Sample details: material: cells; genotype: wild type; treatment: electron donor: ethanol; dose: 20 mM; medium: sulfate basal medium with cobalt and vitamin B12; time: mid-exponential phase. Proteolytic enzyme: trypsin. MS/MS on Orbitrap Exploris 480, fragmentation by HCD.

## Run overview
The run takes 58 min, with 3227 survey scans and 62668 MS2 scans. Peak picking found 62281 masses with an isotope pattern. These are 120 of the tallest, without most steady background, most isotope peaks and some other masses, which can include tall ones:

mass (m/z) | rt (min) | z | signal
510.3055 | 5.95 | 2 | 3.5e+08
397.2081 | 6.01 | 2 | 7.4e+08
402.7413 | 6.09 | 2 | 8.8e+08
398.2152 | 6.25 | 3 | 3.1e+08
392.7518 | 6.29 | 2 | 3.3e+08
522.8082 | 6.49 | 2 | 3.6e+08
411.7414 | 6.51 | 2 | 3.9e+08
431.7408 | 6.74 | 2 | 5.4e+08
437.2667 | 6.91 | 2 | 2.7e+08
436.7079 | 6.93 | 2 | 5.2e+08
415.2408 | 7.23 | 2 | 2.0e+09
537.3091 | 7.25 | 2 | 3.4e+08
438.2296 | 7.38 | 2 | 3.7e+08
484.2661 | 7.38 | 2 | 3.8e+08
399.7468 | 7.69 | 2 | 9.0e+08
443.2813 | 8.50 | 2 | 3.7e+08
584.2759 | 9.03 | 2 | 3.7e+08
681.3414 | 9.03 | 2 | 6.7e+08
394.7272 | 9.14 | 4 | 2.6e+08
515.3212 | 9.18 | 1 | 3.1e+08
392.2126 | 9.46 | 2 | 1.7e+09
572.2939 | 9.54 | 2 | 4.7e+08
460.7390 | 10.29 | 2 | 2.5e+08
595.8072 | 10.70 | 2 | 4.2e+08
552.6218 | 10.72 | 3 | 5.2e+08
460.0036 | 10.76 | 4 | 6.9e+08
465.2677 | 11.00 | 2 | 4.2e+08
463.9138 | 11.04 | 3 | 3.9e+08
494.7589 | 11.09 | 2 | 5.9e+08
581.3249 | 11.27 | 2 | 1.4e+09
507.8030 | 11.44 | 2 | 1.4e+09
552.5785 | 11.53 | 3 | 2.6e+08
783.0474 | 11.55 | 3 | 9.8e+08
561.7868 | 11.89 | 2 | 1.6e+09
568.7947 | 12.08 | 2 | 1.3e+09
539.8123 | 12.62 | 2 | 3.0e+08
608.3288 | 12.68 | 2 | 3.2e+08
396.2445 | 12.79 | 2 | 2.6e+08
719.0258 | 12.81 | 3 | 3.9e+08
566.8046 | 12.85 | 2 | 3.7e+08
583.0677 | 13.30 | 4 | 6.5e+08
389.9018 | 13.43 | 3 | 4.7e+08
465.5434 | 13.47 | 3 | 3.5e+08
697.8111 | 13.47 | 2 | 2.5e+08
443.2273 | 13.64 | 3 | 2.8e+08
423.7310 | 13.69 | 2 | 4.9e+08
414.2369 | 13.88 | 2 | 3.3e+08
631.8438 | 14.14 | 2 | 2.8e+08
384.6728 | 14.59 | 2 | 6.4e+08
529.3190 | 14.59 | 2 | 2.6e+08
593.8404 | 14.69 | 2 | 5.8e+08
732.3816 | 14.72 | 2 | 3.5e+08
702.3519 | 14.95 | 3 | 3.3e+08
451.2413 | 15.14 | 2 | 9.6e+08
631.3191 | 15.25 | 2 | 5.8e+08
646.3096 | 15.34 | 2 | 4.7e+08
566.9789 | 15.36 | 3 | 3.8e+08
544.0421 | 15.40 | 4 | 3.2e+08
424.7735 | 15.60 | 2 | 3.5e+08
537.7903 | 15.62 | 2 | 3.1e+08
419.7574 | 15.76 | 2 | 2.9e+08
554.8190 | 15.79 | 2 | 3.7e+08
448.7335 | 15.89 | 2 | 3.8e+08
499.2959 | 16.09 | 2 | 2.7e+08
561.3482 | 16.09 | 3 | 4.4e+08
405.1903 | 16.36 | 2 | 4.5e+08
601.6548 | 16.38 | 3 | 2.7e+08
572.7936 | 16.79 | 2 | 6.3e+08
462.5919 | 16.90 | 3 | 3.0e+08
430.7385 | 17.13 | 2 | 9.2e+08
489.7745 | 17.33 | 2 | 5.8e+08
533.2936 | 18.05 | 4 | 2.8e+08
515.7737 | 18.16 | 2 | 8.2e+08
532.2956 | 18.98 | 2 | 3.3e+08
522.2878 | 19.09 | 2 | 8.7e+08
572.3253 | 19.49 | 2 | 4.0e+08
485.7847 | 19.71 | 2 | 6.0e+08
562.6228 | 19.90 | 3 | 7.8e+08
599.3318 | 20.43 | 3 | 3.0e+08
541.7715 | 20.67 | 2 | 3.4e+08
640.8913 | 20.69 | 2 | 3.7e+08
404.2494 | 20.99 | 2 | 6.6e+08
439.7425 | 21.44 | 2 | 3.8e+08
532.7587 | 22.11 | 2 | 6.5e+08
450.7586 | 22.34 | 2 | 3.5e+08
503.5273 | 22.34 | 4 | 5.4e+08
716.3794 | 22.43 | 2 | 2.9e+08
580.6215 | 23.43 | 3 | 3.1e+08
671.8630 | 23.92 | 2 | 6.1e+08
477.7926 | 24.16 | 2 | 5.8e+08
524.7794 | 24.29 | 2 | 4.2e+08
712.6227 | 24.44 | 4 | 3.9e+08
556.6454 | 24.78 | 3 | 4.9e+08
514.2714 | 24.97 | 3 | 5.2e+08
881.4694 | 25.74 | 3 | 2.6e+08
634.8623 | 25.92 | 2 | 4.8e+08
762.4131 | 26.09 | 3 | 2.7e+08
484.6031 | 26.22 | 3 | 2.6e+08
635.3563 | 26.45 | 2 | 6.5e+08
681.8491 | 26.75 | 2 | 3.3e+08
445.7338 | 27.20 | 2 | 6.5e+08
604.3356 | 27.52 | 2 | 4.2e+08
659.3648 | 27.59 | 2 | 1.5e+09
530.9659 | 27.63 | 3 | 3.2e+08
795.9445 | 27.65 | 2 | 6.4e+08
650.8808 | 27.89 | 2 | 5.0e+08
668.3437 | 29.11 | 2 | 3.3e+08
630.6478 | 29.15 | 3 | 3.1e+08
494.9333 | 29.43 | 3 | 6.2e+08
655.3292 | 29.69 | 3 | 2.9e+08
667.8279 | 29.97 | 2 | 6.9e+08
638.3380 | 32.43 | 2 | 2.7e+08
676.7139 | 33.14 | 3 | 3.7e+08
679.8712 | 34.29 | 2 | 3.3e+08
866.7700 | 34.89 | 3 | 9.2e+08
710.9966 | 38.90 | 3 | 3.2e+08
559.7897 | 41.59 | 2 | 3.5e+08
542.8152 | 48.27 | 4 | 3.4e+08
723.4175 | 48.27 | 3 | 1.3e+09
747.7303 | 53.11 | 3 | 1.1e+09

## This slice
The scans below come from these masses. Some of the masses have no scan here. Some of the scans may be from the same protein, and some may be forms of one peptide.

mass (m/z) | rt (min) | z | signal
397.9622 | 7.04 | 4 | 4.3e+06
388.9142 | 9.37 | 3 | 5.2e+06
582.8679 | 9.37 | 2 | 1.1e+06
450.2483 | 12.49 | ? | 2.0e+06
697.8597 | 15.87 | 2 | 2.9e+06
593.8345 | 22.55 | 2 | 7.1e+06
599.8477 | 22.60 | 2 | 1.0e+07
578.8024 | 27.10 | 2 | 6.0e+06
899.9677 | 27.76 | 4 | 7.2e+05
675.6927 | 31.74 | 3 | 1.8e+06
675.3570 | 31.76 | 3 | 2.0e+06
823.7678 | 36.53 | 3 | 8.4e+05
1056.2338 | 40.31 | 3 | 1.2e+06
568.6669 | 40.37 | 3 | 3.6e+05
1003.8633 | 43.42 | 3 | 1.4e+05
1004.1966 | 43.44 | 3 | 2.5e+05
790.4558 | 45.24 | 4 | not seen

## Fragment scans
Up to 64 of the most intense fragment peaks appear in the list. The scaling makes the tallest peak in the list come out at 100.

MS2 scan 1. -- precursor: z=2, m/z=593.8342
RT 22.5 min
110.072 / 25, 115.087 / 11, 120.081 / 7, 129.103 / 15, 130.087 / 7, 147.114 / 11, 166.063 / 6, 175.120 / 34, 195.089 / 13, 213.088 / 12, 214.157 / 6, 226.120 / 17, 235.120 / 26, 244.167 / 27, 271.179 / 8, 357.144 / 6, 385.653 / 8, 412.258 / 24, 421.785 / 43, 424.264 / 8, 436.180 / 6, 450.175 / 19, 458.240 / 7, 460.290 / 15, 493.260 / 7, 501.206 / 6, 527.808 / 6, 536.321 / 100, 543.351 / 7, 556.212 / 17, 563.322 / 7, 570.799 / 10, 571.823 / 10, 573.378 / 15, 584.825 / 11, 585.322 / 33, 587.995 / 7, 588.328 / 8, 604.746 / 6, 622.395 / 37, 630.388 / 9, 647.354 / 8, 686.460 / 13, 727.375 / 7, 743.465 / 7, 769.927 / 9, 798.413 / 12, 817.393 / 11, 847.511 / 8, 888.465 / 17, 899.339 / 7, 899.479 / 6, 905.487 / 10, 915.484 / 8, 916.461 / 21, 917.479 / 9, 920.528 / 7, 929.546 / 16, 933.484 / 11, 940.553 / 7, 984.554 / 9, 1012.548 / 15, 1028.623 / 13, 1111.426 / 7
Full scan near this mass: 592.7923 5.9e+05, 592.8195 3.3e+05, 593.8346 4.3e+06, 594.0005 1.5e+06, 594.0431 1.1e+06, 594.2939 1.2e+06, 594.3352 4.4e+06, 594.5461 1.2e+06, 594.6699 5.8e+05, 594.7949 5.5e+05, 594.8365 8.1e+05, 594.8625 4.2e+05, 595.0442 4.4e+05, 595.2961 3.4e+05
Assignments:
ion	m/z
y1 +R	175.120
y4 +ATL	460.290
y5 +L	573.378
y6 +L	686.460
y7^2 +R	421.785
y9^2 +ND	536.321
b4	501.206
b6 +LL	727.375
b7 +A	798.413
b9 +TL	1012.548
y2-NH3	271.179
y9-NH3^2	527.808
a9	984.554
precursor-H2O^2	584.825
precursor-NH3^2	585.322
Assignment: DNDRLLATLR
Assignment confidence: confident, 99%
Probable co-eluting peptide: GHEHHDGEPDPHVWLSPSLVK/4 at m/z 594.04, with y1 147.114, b2 195.089, y5 543.351, y6 630.388, b8 899.339, y8 929.546, y9 1028.623, b10 1111.426

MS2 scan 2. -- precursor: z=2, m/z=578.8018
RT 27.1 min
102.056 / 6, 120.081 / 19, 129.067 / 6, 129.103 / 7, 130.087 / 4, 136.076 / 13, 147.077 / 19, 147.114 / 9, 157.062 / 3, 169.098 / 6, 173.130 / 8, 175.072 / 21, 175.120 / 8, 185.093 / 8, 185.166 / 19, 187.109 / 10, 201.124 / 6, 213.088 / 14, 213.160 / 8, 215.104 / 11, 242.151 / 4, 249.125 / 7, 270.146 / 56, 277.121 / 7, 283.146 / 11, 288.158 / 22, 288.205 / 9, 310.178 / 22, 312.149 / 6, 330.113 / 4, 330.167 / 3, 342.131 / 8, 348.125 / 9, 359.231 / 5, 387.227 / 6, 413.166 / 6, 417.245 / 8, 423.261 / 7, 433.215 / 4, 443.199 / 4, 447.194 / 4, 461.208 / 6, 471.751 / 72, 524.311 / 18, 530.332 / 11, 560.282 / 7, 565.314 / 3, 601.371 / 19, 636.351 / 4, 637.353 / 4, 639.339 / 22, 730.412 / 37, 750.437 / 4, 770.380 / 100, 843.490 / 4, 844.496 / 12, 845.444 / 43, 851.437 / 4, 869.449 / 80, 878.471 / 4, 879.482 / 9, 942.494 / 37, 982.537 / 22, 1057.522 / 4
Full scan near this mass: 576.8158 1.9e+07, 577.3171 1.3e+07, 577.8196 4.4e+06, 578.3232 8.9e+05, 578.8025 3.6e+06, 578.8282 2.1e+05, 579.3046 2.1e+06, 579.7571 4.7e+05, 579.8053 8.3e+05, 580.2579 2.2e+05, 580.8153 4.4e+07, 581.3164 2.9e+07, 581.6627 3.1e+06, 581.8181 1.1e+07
Assignments:
ion	m/z
y1 +K	147.114
y2 +Y	310.178
y3 +L	423.261
y4 +T	524.311
y5 +D	639.339
y6 +M	770.380
y7 +V	869.449
y8 +L	982.537
b2 +SS	175.072
b3 +L	288.158
b4 +V	387.227
y1-H2O	129.103
y1-NH3	130.087
y7-H2O	851.437
b2-H2O	157.062
b3-H2O	270.146
a2	147.077
a4	359.231
SL-CO internal	173.130
LV-CO internal	185.166
SL internal	201.124
LV internal	213.160
MDT-H2O internal	330.113
DTL internal	330.167
MDT internal	348.125
VMDT internal	447.194
MDTL internal	461.208
immonium Y	136.076
Assignment: SSLVMDTLYK
Assignment confidence: confident, 99%

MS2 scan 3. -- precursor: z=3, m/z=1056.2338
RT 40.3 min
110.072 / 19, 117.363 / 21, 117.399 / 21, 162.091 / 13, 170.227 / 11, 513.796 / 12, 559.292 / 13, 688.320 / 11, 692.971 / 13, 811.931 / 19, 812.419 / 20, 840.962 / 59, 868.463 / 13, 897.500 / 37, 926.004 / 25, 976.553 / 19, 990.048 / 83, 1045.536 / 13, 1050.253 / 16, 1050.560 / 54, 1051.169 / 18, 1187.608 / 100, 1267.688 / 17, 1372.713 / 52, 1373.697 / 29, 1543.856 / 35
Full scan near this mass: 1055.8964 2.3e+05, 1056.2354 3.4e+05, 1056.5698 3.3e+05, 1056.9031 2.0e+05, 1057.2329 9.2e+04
Assignments:
ion	m/z
y12	1187.608
y14 +GQ	1372.713
y16^2 +HL	811.931
y17^2 +L	868.463
b11	1267.688
b13 +YL	1543.856
b14^2 +H	840.962
b15^2 +L	897.500
b16^2 +G	926.004
b17^2 +Q	990.048
immonium H	110.072
Assignment: RLEVLEEVGLEYLHLGQPATTLSGGEAQR isolated at M+1
Assignment confidence: fairly confident, 90%

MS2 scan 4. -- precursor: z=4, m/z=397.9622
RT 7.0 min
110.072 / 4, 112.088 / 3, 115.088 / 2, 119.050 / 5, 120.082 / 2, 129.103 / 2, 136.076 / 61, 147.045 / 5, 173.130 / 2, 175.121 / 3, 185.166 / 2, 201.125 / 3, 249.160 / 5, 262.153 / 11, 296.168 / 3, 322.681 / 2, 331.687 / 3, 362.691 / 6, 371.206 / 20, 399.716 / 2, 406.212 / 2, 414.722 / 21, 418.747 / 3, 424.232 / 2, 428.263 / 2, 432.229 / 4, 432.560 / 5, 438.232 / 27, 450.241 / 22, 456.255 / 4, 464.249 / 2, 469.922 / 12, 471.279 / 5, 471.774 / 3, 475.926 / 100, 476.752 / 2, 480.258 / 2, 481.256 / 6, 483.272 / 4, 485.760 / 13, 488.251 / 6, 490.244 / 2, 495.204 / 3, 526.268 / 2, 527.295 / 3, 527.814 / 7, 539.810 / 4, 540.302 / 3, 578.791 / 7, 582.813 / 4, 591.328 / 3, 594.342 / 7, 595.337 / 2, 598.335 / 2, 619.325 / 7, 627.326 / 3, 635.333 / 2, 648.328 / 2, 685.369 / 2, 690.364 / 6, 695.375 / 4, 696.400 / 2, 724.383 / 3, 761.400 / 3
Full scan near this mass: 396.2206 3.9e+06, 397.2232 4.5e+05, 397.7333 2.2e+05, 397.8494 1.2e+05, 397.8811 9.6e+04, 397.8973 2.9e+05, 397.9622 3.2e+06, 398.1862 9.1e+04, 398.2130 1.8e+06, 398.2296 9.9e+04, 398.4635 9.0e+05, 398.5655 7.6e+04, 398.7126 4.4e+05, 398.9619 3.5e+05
Assignments:
ion	m/z
y1 +R	175.121
y2 +S	262.153
y4 +PE	488.251
y5^2 +R	322.681
y6^2 +P	371.206
y7^2 +S	414.722
y8^2 +A	450.241
y9^2 +A	485.760
y11^2 +GE	578.791
y12^3 +R	438.232
y13^3 +L	475.926
b5	619.325
b6 +A	690.364
b7 +A	761.400
y5-NH3	627.326
y6-NH3	724.383
y6-NH3^2	362.691
y7-NH3^2	406.212
y9-H2O^2	476.752
y12-NH3^2	648.328
a2	249.160
a5	591.328
PRPE internal	480.258
immonium R-NH3	112.088
immonium Y	136.076
Assignment: YLRGEAASPRPESR
Assignment confidence: confident, 99%

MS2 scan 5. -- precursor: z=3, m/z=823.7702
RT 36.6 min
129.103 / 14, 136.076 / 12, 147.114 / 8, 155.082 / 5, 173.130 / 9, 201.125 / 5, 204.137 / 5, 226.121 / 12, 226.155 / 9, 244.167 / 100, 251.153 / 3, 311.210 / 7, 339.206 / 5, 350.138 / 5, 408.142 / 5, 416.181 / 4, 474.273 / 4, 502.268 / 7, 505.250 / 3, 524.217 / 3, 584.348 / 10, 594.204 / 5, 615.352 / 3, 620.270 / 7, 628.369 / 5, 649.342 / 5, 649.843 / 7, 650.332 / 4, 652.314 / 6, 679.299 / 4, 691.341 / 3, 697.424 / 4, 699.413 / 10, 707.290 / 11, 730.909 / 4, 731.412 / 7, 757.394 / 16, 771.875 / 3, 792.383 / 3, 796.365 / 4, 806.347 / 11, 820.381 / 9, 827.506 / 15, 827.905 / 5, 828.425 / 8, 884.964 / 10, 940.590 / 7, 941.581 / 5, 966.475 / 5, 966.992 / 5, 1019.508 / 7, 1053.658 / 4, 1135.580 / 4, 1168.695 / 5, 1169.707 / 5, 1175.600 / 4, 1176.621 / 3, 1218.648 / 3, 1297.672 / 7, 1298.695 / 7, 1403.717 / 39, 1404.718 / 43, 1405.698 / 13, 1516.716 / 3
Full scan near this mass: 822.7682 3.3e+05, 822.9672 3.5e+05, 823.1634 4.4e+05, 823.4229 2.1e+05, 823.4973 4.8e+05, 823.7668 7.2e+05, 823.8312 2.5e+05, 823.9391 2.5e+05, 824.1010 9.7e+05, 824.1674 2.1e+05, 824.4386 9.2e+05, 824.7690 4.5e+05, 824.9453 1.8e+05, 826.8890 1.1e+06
Assignments:
ion	m/z
y1 +K	147.114
y2 +G	204.137
y6	691.341
y7 +H	828.425
y12	1297.672
y12^2	649.342
y15^2 +LDE	827.905
b2 +SL	201.125
b19^2	1019.508
y1-H2O	129.103
a2	173.130
immonium Y	136.076
y12^2 M+1	649.843
Assignment: SLPGALYILDEPTTGLHMQEVGK
Assignment confidence: fairly confident, 90%

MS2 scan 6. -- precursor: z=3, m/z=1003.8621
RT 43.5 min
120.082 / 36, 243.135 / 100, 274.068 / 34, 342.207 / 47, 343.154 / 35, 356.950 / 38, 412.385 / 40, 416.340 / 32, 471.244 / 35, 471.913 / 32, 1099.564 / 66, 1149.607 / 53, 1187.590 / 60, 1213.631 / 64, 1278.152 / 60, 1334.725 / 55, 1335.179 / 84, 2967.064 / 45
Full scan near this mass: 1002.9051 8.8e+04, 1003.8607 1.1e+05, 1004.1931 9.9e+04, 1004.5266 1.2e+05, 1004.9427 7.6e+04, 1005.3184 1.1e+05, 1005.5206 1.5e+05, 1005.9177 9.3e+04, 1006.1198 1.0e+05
Assignments:
ion	m/z
y12	1187.590
y21^2	1099.564
y23^2 +EV	1213.631
y24^2 +E	1278.152
b2 +LE	243.135
b3 +V	342.207
Assignment: LEVLEEVGLEYLHLGQPATTLSGGEAQR
Assignment confidence: tentative, 60%
Competing matches: another sequence or form, tentative, 40%

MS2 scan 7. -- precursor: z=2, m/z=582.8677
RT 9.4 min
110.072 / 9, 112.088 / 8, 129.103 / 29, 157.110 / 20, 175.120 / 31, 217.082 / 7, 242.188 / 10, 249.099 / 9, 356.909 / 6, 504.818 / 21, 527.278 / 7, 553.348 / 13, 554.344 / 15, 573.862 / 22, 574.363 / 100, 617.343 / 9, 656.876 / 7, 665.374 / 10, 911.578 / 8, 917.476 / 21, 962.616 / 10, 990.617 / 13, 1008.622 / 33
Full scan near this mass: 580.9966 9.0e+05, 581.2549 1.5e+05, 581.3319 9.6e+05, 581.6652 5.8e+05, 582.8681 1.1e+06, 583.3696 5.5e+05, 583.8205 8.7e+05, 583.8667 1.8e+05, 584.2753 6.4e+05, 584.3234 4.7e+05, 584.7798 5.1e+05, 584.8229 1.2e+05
Assignments:
ion	m/z
y1 +R	175.120
y8	911.578
y9 +P	1008.622
y9^2	504.818
b6	665.374
b9 +LVL	990.617
y1-H2O	157.110
a9	962.616
precursor-H2O^2	573.862
precursor-NH3^2	574.363
immonium R-NH3	112.088
Assignment: RPPKGELVLR
Assignment confidence: fairly confident, 90%

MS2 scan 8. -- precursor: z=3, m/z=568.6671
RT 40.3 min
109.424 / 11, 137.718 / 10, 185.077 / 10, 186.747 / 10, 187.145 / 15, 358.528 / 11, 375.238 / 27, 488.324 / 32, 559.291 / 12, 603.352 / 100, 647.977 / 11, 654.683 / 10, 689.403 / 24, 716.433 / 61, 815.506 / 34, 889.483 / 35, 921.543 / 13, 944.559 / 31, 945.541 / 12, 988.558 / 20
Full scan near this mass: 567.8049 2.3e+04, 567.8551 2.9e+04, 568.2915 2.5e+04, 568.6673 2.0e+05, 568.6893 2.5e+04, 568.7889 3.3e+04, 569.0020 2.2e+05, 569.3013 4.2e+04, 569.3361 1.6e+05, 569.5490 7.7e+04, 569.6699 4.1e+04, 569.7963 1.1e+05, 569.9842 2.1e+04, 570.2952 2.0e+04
Assignments:
ion	m/z
y3 +TVR	375.238
y4 +L	488.324
y5 +D	603.352
y6 +L	716.433
y7 +V	815.506
y8 +E	944.559
b6	689.403
b8 +AE	889.483
b9 +V	988.558
b5-NH3	559.291
Assignment: YKGLNIAEVLDLTVR
Assignment confidence: confident, 99%

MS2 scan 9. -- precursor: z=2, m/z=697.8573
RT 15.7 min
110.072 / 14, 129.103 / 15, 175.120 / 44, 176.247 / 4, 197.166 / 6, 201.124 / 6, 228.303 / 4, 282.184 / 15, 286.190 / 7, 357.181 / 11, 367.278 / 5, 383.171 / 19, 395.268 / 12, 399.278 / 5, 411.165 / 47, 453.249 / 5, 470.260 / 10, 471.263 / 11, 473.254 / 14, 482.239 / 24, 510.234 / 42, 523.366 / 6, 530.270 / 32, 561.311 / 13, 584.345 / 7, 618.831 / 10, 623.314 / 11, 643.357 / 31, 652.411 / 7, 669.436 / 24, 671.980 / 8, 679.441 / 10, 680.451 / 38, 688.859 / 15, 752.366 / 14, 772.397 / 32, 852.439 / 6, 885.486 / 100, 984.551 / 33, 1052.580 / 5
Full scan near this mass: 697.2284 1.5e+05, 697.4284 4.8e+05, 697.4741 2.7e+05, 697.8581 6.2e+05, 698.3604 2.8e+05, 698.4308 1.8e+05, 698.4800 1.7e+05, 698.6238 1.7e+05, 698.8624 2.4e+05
Assignments:
ion	m/z
y1 +R	175.120
y5	473.254
y6 +G	530.270
y7 +L	643.357
y8 +E	772.397
y9 +I	885.486
y10 +V	984.551
y11^2 +H	561.311
y12^2 +D	618.831
b4	411.165
b5 +V	510.234
b6 +I	623.314
b7 +E	752.366
a4	383.171
a5	482.239
precursor-H2O^2	688.859
immonium H	110.072
Assignment: SADHVIELGPGSGR
Assignment confidence: confident, 99%

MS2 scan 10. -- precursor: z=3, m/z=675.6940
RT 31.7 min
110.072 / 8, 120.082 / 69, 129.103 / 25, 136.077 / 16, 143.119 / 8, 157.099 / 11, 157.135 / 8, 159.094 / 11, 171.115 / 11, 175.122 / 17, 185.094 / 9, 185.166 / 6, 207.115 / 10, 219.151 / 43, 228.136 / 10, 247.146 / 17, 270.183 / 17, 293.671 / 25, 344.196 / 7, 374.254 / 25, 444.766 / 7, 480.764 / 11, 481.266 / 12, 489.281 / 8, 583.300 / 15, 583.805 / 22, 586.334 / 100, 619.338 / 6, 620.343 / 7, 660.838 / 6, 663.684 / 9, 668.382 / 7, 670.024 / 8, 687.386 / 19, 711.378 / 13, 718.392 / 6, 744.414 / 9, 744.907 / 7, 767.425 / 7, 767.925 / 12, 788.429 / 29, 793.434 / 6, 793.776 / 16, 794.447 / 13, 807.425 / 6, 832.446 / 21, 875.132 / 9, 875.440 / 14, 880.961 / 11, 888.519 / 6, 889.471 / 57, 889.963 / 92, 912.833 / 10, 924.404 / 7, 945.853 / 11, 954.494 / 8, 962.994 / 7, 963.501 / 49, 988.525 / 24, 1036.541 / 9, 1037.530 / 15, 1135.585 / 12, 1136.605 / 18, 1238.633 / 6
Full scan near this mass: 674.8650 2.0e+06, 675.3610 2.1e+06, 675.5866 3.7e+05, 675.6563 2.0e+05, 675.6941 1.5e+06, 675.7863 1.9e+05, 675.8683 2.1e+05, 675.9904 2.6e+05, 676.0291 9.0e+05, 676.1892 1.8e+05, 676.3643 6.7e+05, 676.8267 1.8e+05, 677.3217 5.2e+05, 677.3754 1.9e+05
Assignments:
ion	m/z
y1 +R	175.122
y3 +AK	374.254
y4 +D	489.281
y5 +P	586.334
y5^2	293.671
y6 +T	687.386
y6^2	344.196
y7 +T	788.429
y8 +T	889.471
y9 +F	1036.541
y13^2	767.425
y16^2 +FDE	962.994
b2 +VF	247.146
b7	875.440
b8 +I	988.525
b9 +F	1135.585
y15-NH3^2	880.961
y16-NH3^2	954.494
b11-NH3^2	660.838
a2	219.151
immonium F	120.082
y13^2 M+1	767.925
y16^2 M+1	963.501
Assignment: VFDEIRDIFTTTPDAKR isolated at M+1
Assignment confidence: confident, 99%

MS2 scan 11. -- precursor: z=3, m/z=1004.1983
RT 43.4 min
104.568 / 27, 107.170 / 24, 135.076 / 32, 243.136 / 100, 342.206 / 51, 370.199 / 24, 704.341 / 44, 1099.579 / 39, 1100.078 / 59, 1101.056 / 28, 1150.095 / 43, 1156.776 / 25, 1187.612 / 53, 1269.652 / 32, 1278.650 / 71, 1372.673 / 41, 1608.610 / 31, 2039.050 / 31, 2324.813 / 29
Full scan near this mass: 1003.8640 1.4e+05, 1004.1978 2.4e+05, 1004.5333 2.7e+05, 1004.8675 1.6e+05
Assignments:
ion	m/z
y7	704.341
y12	1187.612
y14 +GQ	1372.673
y21^2	1099.579
b2 +LE	243.136
b3 +V	342.206
y24-NH3^2	1269.652
y21^2 M+1	1100.078
Assignment: LEVLEEVGLEYLHLGQPATTLSGGEAQR isolated at M+1
Assignment confidence: tentative, 60%
Competing matches: another sequence or form, tentative, 40%

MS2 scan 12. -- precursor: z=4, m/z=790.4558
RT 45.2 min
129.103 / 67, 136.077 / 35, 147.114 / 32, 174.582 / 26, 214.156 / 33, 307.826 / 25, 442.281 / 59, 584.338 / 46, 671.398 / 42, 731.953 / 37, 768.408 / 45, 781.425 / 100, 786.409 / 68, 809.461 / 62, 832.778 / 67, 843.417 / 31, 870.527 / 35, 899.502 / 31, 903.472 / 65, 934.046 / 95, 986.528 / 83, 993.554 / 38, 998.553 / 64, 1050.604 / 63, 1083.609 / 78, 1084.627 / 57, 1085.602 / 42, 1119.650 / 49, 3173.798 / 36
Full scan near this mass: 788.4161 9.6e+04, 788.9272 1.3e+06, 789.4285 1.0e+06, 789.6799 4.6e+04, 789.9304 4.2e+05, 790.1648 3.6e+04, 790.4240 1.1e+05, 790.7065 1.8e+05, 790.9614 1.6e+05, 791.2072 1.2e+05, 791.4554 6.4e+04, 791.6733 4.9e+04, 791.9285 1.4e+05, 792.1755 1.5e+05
Assignments:
ion	m/z
y4	442.281
y7 +DQT	786.409
y8 +I	899.502
y9 +S	986.528
y10 +V	1085.602
y18^2	934.046
y19^2 +E	998.553
y21^2 +GI	1083.609
b6	584.338
b9 +PGA	809.461
b11 +IA	993.554
b12 +G	1050.604
y7-H2O	768.408
Assignment: GIKVDAPGAIAGIEGAGLIEKIVSIDQTPIGR
Assignment confidence: fairly confident, 90%

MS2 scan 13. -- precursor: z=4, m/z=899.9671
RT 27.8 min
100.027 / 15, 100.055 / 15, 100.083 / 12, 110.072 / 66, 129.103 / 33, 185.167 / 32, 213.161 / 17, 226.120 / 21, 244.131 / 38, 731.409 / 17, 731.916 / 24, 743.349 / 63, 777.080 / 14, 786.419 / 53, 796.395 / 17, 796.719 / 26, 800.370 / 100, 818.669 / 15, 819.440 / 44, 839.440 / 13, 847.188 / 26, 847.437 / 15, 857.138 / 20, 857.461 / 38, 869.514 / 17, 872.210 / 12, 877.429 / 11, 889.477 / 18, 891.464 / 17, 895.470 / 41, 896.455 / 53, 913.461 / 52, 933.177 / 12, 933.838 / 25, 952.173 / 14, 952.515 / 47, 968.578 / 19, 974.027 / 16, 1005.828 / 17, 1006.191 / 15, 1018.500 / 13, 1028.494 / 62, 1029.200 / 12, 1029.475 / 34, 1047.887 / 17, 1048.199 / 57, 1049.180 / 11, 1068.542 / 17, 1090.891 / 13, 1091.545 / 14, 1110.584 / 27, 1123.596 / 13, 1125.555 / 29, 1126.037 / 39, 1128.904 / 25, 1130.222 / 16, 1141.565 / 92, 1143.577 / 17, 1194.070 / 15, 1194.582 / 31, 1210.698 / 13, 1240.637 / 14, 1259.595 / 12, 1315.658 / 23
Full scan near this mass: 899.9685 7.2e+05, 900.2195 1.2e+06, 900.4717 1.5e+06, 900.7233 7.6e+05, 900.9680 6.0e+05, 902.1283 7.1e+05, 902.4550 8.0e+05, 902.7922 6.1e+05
Assignments:
ion	m/z
y9	743.349
y10 +G	800.370
y11 +L	913.461
y12 +D	1028.494
y13 +I	1141.565
y14 +V	1240.637
y23^2	1068.542
y24^2 +N	1125.555
y25^2 +H	1194.070
y25^3	796.395
y35^3	1128.904
b2 +LV	213.161
b9	869.514
b10 +V	968.578
b12 +IE	1210.698
b14^2 +HN	731.409
b16^2 +TD	839.440
b19^2 +VVA	974.027
b22^2 +ASD	1110.584
b23^3 +H	786.419
b24^3 +V	819.440
b25^3 +I	857.138
b26^3 +D	895.470
b27^3 +L	933.177
b28^3 +G	952.173
a2	185.167
DK internal	244.131
immonium H	110.072
b14^2 M+1	731.916
y25^2 M+1	1194.582
Assignment: LVDKGASVVVIEHNTDVVAASDHVIDLGPGGGEGGGR
Assignment confidence: fairly confident, 90%

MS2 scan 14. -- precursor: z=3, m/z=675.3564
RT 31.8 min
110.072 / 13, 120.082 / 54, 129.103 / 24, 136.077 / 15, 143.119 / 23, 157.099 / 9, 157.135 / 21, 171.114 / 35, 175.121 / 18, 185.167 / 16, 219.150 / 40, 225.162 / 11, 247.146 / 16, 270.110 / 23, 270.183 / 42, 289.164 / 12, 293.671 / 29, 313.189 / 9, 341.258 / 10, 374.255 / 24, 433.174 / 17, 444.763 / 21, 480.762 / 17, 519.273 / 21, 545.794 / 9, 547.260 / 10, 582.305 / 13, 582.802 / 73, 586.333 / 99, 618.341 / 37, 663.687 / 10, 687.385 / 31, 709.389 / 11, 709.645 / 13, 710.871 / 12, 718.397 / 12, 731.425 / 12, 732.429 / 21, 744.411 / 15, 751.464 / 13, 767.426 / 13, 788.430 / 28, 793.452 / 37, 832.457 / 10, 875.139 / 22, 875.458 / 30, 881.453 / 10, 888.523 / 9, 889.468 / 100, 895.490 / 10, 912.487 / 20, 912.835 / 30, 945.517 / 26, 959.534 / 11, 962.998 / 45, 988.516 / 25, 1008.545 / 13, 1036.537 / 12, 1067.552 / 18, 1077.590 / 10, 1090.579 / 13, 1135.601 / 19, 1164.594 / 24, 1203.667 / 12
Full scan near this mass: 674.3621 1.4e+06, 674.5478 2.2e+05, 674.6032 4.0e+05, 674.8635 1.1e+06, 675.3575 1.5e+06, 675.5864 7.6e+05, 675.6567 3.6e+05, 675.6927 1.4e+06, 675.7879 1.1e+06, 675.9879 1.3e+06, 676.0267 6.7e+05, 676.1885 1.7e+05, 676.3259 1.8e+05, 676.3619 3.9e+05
Assignments:
ion	m/z
y1 +R	175.121
y3 +AK	374.255
y5 +PD	586.333
y5^2	293.671
y6 +T	687.385
y7 +T	788.430
y8 +T	889.468
y9 +F	1036.537
y12^2 +RDI	710.871
y13^2 +I	767.426
y16^2 +FDE	962.998
b2 +VF	247.146
b8	988.516
b9 +F	1135.601
a2	219.150
immonium F	120.082
Assignment: VFDEIRDIFTTTPDAKR
Assignment confidence: confident, 99%
Probable co-eluting peptide: ALPGDYIVMVGGR/2 at m/z 674.36, with y3 289.164, y5 519.273, y6 618.341, y7 731.425

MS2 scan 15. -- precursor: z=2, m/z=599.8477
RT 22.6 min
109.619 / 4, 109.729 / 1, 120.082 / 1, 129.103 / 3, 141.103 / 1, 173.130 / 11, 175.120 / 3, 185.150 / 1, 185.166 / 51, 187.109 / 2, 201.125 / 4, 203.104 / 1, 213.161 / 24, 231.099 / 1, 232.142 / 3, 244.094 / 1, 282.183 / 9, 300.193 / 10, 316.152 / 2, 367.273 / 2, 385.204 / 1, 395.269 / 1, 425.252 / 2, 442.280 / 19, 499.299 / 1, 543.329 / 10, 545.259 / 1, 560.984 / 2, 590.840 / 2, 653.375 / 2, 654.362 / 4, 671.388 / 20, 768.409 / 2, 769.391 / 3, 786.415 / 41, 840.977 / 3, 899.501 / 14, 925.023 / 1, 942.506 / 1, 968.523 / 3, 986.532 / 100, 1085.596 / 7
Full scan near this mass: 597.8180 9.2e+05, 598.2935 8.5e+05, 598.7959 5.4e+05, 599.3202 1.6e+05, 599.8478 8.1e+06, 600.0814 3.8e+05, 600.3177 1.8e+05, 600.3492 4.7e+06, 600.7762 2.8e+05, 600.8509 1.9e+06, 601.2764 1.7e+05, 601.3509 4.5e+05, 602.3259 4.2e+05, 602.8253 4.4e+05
Compared with scan 12, this peptide measures about 1960.11 Da lighter. The peaks in common include scan 12's y4, y7, y8, y9 and y10.
Assignments:
ion	m/z
y1 +R	175.120
y2 +G	232.142
y4 +PI	442.280
y5 +T	543.329
y6 +Q	671.388
y7 +D	786.415
y8 +I	899.501
y9 +S	986.532
y10 +V	1085.596
b2 +IV	213.161
b3 +S	300.193
y4-NH3	425.252
y6-H2O	653.375
y6-NH3	654.362
y7-H2O	768.409
y7-NH3	769.391
y9-H2O	968.523
b3-H2O	282.183
b4-H2O	395.269
a2	185.166
precursor-H2O^2	590.840
SI-CO internal	173.130
VS internal	187.109
SI internal	201.125
DQ internal	244.094
SID internal	316.152
Assignment: IVSIDQTPIGR
Assignment confidence: confident, 99%

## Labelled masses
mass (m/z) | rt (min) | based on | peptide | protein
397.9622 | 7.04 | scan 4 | YLRGEAASPRPESR | UvrABC system protein A (A0A4P6HMB8)
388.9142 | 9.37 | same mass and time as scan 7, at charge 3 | RPPKGELVLR | UvrABC system protein A (A0A4P6HMB8)
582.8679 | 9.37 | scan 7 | RPPKGELVLR | UvrABC system protein A (A0A4P6HMB8)
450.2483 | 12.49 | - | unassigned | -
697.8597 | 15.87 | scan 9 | SADHVIELGPGSGR | UvrABC system protein A (A0A4P6HMB8)
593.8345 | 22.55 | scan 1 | DNDRLLATLR | UvrABC system protein A (A0A4P6HMB8)
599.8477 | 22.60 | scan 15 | IVSIDQTPIGR | UvrABC system protein A (A0A4P6HMB8)
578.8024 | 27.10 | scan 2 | SSLVMDTLYK | UvrABC system protein A (A0A4P6HMB8)
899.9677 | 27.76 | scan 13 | LVDKGASVVVIEHNTDVVAASDHVIDLGPGGGEGGGR | UvrABC system protein A (A0A4P6HMB8)
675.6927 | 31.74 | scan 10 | VFDEIRDIFTTTPDAKR isolated at M+1 | UvrABC system protein A (A0A4P6HMB8)
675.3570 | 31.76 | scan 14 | VFDEIRDIFTTTPDAKR | UvrABC system protein A (A0A4P6HMB8)
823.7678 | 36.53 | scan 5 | SLPGALYILDEPTTGLHMQEVGK | UvrABC system protein A (A0A4P6HMB8)
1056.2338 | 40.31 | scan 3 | RLEVLEEVGLEYLHLGQPATTLSGGEAQR isolated at M+1 | UvrABC system protein A (A0A4P6HMB8)
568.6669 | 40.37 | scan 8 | YKGLNIAEVLDLTVR | UvrABC system protein A (A0A4P6HMB8)
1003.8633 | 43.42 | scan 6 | LEVLEEVGLEYLHLGQPATTLSGGEAQR (uncertain) | UvrABC system protein A (A0A4P6HMB8), if the peptide is right
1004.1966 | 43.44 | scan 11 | LEVLEEVGLEYLHLGQPATTLSGGEAQR isolated at M+1 (uncertain) | UvrABC system protein A (A0A4P6HMB8), if the peptide is right
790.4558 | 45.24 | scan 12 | GIKVDAPGAIAGIEGAGLIEKIVSIDQTPIGR | UvrABC system protein A (A0A4P6HMB8)

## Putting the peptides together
- Scans 1, 2, 3, 4, 5, 7, 8, 9, 10, 12, 13, 14 and 15: 12 peptides of UvrABC system protein A (C3Y92_07605, A0A4P6HMB8, Solidesulfovibrio carbinolicus). These scans cover residues 507-516, 537-550, 575-598, 629-638, 645-676, 688-704, 761-775, 790-818, 829-851 and 859-895 of its 918 residues. Scans 6 and 11 may belong here too.